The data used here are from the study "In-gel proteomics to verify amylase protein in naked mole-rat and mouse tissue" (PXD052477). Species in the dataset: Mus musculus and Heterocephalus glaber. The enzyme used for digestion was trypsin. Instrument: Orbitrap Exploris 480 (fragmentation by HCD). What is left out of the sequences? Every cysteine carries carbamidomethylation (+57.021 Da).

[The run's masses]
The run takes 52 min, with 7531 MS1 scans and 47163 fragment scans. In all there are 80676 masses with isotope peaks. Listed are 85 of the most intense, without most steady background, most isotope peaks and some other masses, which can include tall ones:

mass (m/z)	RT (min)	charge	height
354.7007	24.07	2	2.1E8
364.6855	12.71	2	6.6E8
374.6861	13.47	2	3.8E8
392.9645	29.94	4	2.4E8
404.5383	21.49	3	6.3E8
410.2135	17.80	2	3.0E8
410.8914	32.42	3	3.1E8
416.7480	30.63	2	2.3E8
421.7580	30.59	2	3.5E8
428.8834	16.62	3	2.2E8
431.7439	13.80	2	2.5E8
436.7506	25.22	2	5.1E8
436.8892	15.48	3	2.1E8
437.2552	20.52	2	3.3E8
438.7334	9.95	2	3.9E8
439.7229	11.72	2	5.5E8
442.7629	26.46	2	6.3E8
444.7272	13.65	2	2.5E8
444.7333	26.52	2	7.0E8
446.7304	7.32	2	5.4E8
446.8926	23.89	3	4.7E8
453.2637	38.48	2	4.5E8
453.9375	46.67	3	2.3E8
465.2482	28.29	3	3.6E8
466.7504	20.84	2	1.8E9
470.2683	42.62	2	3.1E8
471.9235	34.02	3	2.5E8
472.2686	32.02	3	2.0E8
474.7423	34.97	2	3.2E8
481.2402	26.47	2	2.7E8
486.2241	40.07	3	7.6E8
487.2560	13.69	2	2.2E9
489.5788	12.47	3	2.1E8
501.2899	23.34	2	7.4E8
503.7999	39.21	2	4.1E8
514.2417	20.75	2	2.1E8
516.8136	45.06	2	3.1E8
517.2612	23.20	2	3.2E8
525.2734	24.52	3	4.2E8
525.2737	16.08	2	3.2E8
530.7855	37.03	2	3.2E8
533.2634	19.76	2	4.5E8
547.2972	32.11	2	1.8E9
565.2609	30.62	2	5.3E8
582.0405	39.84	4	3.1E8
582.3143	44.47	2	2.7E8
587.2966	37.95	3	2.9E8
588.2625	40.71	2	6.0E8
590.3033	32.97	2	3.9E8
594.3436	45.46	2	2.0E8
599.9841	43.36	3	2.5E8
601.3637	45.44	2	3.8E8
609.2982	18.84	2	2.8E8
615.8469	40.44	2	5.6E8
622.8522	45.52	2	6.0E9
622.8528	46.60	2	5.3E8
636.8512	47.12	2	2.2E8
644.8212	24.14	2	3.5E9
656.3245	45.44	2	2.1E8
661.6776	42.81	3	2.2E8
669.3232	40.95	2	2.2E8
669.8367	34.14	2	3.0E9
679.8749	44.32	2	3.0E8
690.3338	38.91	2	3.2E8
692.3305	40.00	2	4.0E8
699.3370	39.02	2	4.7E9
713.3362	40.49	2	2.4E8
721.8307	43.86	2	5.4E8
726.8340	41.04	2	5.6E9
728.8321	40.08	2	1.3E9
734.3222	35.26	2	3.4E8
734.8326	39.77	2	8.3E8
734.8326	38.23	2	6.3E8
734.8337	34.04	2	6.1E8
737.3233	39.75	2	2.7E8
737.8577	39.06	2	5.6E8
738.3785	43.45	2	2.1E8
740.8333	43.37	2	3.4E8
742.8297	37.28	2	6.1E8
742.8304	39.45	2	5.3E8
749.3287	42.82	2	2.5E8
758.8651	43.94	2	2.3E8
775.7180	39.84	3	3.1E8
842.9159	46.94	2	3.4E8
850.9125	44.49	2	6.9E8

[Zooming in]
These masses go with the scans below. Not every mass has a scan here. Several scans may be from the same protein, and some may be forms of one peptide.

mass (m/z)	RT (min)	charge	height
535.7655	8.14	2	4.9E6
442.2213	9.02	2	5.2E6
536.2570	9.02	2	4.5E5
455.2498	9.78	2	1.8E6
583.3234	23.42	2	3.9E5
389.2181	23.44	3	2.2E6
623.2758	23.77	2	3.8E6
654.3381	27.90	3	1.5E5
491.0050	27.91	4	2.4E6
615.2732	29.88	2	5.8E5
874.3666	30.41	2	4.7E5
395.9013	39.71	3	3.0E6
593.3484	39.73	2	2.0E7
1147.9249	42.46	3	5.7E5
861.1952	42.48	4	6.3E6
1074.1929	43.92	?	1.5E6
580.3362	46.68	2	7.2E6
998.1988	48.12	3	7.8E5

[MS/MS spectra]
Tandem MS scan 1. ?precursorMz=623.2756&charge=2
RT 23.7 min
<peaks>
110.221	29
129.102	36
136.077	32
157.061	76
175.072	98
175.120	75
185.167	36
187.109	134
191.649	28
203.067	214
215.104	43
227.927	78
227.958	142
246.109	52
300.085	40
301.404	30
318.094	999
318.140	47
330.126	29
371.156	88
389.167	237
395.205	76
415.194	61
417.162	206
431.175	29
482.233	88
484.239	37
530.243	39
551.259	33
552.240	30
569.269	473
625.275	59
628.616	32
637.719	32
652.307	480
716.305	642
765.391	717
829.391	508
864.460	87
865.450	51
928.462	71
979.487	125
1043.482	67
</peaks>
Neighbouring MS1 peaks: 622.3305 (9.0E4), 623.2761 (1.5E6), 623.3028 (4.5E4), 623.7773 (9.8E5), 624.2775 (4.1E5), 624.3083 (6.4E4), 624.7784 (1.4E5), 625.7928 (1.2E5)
Fragment annotation: b3 318.09, y7-CH4SO 765.39, y6 716.31, y7 829.39, y6-CH4SO 652.31, y5 569.27, a4 389.17, b2 203.07, b4 417.16, int(DV-CO) 187.11, y9-CH4SO 979.49, a2 175.07, y4 482.23, y8-CH4SO 864.46, y3 395.21, y1 175.12, y8 928.46, y9 1043.48, y7^2 415.19, int(DV) 215.10, b3-H2O 300.09, b5 530.24, y5-H2O 551.26, imm. Y 136.08, y5-NH3 552.24
Sequence: SDDVIM[Oxidation]SSGYR
Chance of being right: 99%

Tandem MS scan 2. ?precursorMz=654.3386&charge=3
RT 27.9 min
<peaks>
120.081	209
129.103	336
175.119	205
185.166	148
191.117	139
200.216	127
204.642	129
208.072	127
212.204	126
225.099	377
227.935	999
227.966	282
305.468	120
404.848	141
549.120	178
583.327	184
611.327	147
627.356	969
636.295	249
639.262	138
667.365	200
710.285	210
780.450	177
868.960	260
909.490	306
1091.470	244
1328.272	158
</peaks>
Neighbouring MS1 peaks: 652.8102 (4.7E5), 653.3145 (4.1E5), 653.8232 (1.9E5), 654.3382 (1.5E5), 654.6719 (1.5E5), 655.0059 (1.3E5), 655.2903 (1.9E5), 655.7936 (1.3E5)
Fragment annotation: b2 225.10, y7 909.49, y14^2 868.96, b6 710.29, y1 175.12, y5 667.37, y6 780.45
Sequence: SHDQNQLTKELQQHVR
Chance of being right: 90%

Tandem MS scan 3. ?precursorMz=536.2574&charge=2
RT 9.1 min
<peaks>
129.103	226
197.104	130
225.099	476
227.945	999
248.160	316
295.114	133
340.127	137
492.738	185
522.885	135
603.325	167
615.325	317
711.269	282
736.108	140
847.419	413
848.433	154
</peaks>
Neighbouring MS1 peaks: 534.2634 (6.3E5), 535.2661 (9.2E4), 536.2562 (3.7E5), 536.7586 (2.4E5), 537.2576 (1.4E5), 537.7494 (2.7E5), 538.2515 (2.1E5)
Fragment annotation: b2 225.10, y7 847.42, y2 248.16, b6 711.27, y1-H2O 129.10, y8^2 492.74, b3 340.13, a2 197.10
Sequence: SHDQN[Deamidated]QLTK
Chance of being right: 40%
Alternatives: SHDQNQ[Deamidated]LTK (35%); SHDQ[Deamidated]NQLTK (25%)

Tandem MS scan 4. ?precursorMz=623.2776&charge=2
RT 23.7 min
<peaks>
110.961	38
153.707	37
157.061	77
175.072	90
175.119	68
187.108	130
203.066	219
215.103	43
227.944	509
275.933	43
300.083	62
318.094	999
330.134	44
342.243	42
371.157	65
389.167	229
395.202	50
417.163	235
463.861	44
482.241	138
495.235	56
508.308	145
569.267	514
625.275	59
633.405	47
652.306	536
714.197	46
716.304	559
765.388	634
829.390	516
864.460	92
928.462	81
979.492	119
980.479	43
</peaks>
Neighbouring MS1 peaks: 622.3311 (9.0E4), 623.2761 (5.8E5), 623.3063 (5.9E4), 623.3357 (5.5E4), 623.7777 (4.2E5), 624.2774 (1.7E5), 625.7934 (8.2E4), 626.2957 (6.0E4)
The same precursor as scan 1 and at about the same time. The peaks in common include that scan's b4, y1, y3, y4, y5, y6, y7 and y8.
Fragment annotation: b3 318.09, y7-CH4SO 765.39, y6 716.30, y6-CH4SO 652.31, y7 829.39, y5 569.27, b4 417.16, a4 389.17, b2 203.07, y4 482.24, int(DV-CO) 187.11, y9-CH4SO 979.49, y8-CH4SO 864.46, a2 175.07, y8 928.46, y1 175.12, b3-H2O 300.08, y3 395.20, int(DV) 215.10
Sequence: SDDVIM[Oxidation]SSGYR
Chance of being right: 99%

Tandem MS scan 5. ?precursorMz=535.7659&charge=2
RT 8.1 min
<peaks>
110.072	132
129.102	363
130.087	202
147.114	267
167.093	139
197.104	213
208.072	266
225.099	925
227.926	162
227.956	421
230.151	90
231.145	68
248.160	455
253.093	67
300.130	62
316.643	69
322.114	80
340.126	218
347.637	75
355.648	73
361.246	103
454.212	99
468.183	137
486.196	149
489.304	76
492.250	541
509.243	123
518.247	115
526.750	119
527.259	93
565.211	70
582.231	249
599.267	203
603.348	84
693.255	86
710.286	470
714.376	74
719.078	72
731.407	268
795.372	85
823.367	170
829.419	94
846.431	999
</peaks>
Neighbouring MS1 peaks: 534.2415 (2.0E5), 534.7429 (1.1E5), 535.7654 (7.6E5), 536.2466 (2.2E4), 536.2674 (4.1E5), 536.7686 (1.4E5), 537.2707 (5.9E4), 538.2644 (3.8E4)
Fragment annotation: y7 846.43, b2 225.10, y8^2 492.25, b6 710.29, y2 248.16, y1-H2O 129.10, y6 731.41, y1 147.11, b5 582.23, b3 340.13, a2 197.10, y1-NH3 130.09, b7 823.37, int(DQNQ) 486.20, b4 468.18, imm. H 110.07, y3 361.25, p-NH3^2 527.26, y2-H2O 230.15, b6-NH3 693.26, a7 795.37, y5 603.35, b3-H2O 322.11, y4 489.30, y6-NH3 714.38, b6^2 355.65, int(HD) 253.09
Sequence: SHDQNQLTK
Chance of being right: 99%

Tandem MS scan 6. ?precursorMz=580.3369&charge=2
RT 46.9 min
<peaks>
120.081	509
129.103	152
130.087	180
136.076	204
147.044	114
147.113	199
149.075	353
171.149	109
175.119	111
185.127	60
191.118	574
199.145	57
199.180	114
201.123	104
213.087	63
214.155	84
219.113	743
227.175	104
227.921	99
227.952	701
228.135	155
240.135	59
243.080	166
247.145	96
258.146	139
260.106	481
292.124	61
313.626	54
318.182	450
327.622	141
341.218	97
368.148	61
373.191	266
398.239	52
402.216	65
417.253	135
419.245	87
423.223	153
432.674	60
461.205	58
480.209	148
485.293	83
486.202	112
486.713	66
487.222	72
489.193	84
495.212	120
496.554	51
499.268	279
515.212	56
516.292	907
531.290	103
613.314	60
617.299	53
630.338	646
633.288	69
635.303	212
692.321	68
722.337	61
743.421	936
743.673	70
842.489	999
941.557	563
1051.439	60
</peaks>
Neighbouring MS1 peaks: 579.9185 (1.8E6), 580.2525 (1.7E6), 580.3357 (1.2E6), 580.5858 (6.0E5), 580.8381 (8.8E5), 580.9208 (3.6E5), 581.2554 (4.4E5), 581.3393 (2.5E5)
Fragment annotation: y7 842.49, y6 743.42, y4 516.29, b2 219.11, y5 630.34, a2 191.12, y8 941.56, imm. F 120.08, b3 318.18, y4-NH3 499.27, int(LN) 228.14, b4 417.25, y1 175.12, int(VV-CO) 171.15, int(FV) 247.15, y3 419.25, y3-NH3 402.22, y5-NH3 613.31, int(VV) 199.15
Sequence: AFVVLNPPFR
Chance of being right: 99%

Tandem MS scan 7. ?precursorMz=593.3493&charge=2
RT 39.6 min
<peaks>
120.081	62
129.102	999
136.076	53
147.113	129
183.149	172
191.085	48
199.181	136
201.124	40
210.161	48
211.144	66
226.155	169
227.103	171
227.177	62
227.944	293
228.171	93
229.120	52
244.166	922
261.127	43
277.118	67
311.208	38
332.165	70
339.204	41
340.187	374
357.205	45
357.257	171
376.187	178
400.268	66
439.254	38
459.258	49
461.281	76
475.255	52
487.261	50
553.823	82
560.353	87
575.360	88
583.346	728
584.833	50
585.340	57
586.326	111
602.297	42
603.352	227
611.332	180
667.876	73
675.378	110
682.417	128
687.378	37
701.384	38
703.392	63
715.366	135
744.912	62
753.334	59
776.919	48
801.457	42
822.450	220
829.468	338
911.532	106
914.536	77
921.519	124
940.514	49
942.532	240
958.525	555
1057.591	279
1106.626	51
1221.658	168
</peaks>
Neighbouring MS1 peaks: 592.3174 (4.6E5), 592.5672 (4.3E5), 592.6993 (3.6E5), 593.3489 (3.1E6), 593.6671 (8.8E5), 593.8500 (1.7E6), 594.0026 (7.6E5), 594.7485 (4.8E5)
Fragment annotation: y1-H2O 129.10, y2 244.17, y5 583.35, y8 958.53, b3-NH3 340.19, y9 1057.59, b8 942.53, b5 603.35, int(VEF) 376.19, int(PE) 227.10, y2-H2O 226.16, y1 147.11, y6 682.42, b5-NH3 586.33, b2 228.17, a5 575.36, a8 914.54, int(EF) 277.12, b2-NH3 211.14, imm. F 120.08, b5-H2O 585.34, int(VE) 229.12, int(VEFV) 475.26, p-NH3^2 584.83, b4-NH3 487.26, y8-H2O 940.51, b2-H2O 210.16, b3-H2O 339.20, int(VE-CO) 201.12, int(VPEL) 439.25
Sequence: KVEFVPELPK
Chance of being right: 99%

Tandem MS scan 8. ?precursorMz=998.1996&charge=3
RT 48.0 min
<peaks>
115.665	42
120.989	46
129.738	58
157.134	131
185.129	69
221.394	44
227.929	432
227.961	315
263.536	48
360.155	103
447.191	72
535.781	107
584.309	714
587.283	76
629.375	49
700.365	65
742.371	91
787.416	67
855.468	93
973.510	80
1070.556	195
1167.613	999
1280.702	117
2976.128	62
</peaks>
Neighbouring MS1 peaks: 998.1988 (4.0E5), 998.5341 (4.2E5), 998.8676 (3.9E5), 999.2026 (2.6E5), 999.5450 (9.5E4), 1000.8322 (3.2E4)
Fragment annotation: y11 1167.61, y11^2 584.31, y10 1070.56, a2 157.13, y12 1280.70, y10^2 535.78, int(PFD) 360.16, y9 973.51, int(PFDVQ) 587.28, int(SPFD) 447.19, b2 185.13, int(PFDVQI) 700.37, y6 629.38
Sequence: AISPFDVQIIDDKGNVLPPNTEGNIGIR
Chance of being right: 60%
Alternatives: another sequence or form (40%)

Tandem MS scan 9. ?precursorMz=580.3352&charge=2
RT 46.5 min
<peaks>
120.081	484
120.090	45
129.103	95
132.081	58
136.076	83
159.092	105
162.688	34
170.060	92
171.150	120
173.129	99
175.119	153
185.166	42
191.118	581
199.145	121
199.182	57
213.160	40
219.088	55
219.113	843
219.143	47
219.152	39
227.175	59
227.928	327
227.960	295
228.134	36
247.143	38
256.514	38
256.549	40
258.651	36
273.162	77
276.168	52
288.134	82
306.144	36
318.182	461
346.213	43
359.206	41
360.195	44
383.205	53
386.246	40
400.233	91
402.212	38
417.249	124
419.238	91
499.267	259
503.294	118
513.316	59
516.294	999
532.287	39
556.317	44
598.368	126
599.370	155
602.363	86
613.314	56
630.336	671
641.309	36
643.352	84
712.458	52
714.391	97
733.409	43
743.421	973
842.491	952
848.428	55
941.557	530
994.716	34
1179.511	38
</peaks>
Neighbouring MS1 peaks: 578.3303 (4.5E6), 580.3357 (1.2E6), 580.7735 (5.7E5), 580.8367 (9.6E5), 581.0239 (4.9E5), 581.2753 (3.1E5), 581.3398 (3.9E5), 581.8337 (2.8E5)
Same precursor as scan 6 and at about the same time. Recurring here: scan 6's b4, y1, y3, y4, y5, y6, y7 and y8.
Fragment annotation: y4 516.29, y6 743.42, y7 842.49, b2 219.11, y5 630.34, a2 191.12, y8 941.56, imm. F 120.08, b3 318.18, y4-NH3 499.27, y1 175.12, b4 417.25, int(VV) 199.15, int(VV-CO) 171.15, y3 419.24, y5-NH3 613.31, int(FVV) 346.21, int(VL-CO) 185.17, int(VL) 213.16, int(FV-CO) 219.15, y3-NH3 402.21, int(FV) 247.14, int(LN) 228.13
Sequence: AFVVLNPPFR
Chance of being right: 99%

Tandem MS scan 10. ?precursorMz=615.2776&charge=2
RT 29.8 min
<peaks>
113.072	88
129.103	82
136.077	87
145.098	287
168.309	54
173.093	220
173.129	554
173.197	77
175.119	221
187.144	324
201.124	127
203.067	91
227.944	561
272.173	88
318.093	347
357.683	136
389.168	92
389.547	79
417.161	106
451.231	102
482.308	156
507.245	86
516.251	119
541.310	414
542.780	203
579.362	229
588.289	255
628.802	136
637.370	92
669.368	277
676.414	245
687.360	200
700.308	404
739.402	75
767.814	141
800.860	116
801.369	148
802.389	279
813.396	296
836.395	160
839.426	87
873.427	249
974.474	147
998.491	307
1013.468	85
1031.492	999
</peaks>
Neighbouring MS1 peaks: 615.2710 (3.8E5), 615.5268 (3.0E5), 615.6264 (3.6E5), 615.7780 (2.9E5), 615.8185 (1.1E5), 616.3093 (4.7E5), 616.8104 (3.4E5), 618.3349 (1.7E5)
Compared with scan 1, this peptide measures about 16.00 Da lighter. Recurring here: scan 1's b2, b3, b4 and y1. Shifted by that mass: scan 1's y6 to 700.31, y7 to 813.40.
Fragment annotation: y6 700.31, b3 318.09, y7 813.40, y1 175.12, b4 417.16, a4 389.17, b2 203.07, imm. Y 136.08
Sequence: SDDVIMSSGYR
Chance of being right: 98%

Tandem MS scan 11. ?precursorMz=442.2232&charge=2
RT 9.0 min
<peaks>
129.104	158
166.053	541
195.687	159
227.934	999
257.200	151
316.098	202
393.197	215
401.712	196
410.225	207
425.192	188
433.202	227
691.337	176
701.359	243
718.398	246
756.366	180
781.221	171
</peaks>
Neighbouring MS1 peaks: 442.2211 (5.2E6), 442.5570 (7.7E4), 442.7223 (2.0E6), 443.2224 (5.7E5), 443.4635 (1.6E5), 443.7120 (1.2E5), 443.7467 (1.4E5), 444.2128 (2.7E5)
Fragment annotation: y1 166.05, b6 718.40, b6-NH3 701.36, p-CH4SO^2 410.23, y6-CH4SO 691.34, b2 257.20
Sequence: KKEFGQM[Oxidation]
Chance of being right: 90%

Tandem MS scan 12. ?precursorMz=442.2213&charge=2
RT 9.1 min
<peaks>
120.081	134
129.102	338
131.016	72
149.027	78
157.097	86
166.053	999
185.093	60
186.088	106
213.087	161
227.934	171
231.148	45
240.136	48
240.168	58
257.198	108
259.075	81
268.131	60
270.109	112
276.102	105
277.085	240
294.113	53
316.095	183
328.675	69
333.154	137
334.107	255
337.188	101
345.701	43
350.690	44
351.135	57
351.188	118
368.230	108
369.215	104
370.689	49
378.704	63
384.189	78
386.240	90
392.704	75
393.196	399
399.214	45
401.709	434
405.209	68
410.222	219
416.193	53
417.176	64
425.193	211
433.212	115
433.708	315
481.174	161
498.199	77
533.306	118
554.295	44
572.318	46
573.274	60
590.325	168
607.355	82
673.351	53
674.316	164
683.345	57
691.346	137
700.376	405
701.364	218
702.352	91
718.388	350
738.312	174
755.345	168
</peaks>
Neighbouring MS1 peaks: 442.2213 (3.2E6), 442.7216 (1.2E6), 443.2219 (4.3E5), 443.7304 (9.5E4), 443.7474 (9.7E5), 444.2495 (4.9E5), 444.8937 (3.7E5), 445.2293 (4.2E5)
The same precursor as scan 11 and at about the same time. Recurring here: that scan's b2, b6 and y1.
Fragment annotation: y1 166.05, b6-H2O 700.38, b6 718.39, p-NH3^2 433.71, y3-NH3 334.11, y2-NH3 277.09, p-CH4SO^2 410.22, b6-NH3 701.36, y6-NH3 738.31, y6 755.35, b5 590.33, y4-NH3 481.17, y6-CH4SO 691.35, int(FGQ) 333.15, imm. F 120.08, b4 533.31, b6-NH3^2 351.19, p-H2O^2 433.21, b2 257.20, b3-H2O 368.23, int(GQ) 186.09, y2-H2O 276.10, b3-NH3 369.22, b3 386.24, y4 498.20, b2-NH3 240.17, y3 351.14, y2 294.11, b5-H2O 572.32, b6-H2O^2 350.69
Sequence: KKEFGQM[Oxidation]
Chance of being right: 99%

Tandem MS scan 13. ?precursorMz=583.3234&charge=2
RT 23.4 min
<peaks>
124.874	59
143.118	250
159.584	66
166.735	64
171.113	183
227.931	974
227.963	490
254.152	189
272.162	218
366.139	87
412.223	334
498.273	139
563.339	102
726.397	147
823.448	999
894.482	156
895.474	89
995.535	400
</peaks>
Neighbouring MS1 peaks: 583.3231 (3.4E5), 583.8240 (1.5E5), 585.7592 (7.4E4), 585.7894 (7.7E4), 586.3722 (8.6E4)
Fragment annotation: y6 823.45, y8 995.54, y6^2 412.22, a2 143.12, b3 272.16, b3-H2O 254.15, b2 171.11, b8 894.48, y5 726.40, y8^2 498.27, y4 563.34
Sequence: AVTAPYKYPR
Chance of being right: 99%

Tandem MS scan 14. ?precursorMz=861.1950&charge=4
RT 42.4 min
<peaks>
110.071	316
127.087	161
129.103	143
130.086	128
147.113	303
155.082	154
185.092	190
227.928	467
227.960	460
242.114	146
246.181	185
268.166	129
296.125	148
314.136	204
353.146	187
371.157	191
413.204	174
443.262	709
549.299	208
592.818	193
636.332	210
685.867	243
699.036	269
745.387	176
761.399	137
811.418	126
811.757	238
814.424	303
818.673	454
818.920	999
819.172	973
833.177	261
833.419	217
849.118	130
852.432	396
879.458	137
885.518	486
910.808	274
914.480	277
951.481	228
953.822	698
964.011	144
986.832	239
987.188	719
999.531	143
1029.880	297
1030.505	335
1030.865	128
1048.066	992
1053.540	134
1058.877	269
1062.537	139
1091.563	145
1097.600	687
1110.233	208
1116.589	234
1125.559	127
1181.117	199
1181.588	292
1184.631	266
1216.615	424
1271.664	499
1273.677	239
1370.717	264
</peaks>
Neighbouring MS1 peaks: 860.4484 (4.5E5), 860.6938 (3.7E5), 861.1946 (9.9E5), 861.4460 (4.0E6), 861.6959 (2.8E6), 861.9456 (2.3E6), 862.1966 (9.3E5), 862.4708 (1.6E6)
Fragment annotation: y32^4 M+1 818.92, y21^2 1048.07, y32^4 M+2 819.17, y8^2 443.26, y28^3 953.82, y10 1097.60, y12 1271.66, y8 885.52, y32^4 818.67, y24^2 1216.62, imm. H 110.07, y16^2 814.42, y1 147.11, y18^2 914.48, y27^3 910.81, y31^3 1058.88, y21^3 699.04, y11 1184.63, y13 1370.72, y13^2 685.87, y29^3 986.83, y24^3 M+1 811.76, y22^2 1116.59, b19^2 951.48, y12^2 636.33, y10^2 549.30, y33^3 1110.23, int(PSE) 314.14, y23^2 1181.12, y11^2 592.82, int(GPSE) 371.16, int(PS) 185.09, y2 246.18, int(PSEV) 413.20, int(GP-CO) 127.09, int(GP) 155.08, int(PSE-H2O) 296.13, int(GPS) 242.11, y19^2 964.01, y20^2 999.53, y1-H2O 129.10, y25^3 849.12, b3 268.17, y1-NH3 130.09, y24^3 811.42
Sequence: IGPSEVENALAEHPAVAESAVVSSPDPTRGEVVK
Chance of being right: 99%

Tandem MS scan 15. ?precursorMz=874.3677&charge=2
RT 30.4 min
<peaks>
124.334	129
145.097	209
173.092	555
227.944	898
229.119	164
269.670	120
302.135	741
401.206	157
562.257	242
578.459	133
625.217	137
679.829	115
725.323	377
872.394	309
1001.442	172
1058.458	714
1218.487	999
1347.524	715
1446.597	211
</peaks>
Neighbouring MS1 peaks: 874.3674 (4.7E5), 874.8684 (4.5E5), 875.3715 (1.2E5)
Fragment annotation: y10 1218.49, b3 302.14, y11 1347.52, y9 1058.46, b2 173.09, y6 725.32, y7 872.39, y5 562.26, y12 1446.60, a2 145.10, y8 1001.44, int(EV) 229.12, b4 401.21
Sequence: TAEVECGEFYNTGDR
Chance of being right: 99%

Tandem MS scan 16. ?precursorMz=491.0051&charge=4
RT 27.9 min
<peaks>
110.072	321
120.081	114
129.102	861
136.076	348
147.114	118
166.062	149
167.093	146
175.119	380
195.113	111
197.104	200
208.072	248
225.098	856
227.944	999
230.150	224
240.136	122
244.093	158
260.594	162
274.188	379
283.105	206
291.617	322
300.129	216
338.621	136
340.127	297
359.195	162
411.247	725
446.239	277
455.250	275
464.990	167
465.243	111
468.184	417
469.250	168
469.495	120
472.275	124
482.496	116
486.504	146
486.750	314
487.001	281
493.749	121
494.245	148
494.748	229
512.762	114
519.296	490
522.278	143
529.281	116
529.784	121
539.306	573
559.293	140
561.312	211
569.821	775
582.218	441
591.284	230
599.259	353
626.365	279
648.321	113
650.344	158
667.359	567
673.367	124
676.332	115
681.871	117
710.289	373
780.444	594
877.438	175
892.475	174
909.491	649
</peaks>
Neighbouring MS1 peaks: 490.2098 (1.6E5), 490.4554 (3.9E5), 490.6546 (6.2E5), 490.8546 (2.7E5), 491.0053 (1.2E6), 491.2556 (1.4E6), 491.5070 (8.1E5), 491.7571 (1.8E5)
Same neutral mass as scan 2, in a different charge state and at about the same time. The peaks in common include that scan's b2, b6, y1, y5, y6 and y7.
Fragment annotation: b2 225.10, y9^2 569.82, y3 411.25, y7 909.49, y6 780.44, y4 539.31, y5 667.36, y8^2 519.30, b4 468.18, y1 175.12, y2 274.19, b6 710.29, b5^2 291.62, imm. H 110.07, p-NH3^4 486.75, b3 340.13, p-NH3^4 M+1 487.00, y10^2 626.37, y7^2 455.25, b10^2 591.28, int(TK) 230.15, y9-NH3^2 561.31, b5-NH3^2 283.11, a2 197.10, y15^4 469.25, int(TKE) 359.20, y5-NH3 650.34, int(DQ) 244.09, p-H2O^4 486.50, y4-NH3 522.28, int(LTKE) 472.28
Sequence: SHDQNQLTKELQQHVR
Chance of being right: 99%

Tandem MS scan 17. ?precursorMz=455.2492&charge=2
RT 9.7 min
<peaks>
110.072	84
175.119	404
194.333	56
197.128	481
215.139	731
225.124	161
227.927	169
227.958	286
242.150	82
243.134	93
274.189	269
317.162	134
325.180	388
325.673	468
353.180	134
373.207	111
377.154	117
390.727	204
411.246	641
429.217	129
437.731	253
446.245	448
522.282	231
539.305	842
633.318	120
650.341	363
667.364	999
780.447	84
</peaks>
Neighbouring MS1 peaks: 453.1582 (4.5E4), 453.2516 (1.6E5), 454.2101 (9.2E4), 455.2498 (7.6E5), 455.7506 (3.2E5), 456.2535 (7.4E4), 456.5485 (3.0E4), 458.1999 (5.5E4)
Against scan 16, the neutral mass is about 1051.51 Da lighter. Shared peaks include that scan's y1, y2, y3, y4, y5 and y6.
Fragment annotation: y5 667.36, y4 539.31, a2 215.14, y3 411.25, y5-NH3^2 325.67, p-H2O^2 446.25, y1 175.12, y5-NH3 650.34, y2 274.19, y4-NH3 522.28, y6^2 390.73, b2-H2O 225.12, b3-H2O 353.18, b2 243.13, y6 780.45, imm. H 110.07, int(LQ) 242.15
Sequence: ELQQHVR
Chance of being right: 99%

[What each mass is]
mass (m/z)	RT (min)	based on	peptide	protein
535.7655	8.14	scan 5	SHDQNQLTK	Acsm1
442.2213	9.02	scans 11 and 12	KKEFGQM[Oxidation]	Acsm1
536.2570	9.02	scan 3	SHDQN[Deamidated]QLTK (site uncertain)	Acsm1
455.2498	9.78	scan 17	ELQQHVR	Acsm1
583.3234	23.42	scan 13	AVTAPYKYPR	Acsm1
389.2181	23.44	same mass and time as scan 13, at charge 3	AVTAPYKYPR	Acsm1
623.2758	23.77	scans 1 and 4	SDDVIM[Oxidation]SSGYR	Acsm1
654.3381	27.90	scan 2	SHDQNQLTKELQQHVR	Acsm1
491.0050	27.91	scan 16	SHDQNQLTKELQQHVR	Acsm1
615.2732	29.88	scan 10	SDDVIMSSGYR	Acsm1
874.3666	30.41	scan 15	TAEVECGEFYNTGDR	Acsm1
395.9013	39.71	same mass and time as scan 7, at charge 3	KVEFVPELPK	Acsm1
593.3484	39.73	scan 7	KVEFVPELPK	Acsm1
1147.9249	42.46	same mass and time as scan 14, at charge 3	IGPSEVENALAEHPAVAESAVVSSPDPTRGEVVK	Acsm1
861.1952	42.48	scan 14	IGPSEVENALAEHPAVAESAVVSSPDPTRGEVVK	Acsm1
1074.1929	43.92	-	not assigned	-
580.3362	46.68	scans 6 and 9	AFVVLNPPFR	Acsm1
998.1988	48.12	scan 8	AISPFDVQIIDDKGNVLPPNTEGNIGIR (uncertain)	Acsm1, if the peptide is right

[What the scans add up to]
- Scans 1, 2, 3, 4, 5, 6, 7, 9, 10, 11, 12, 13, 14, 15, 16 and 17: 10 peptides of medium-chain acyl-CoA ligase (Acsm1, G5B4E7, Heterocephalus glaber). These scans cover residues 437-451, 466-556 and 569-575 of its 575 residues. Scan 8 may belong here too.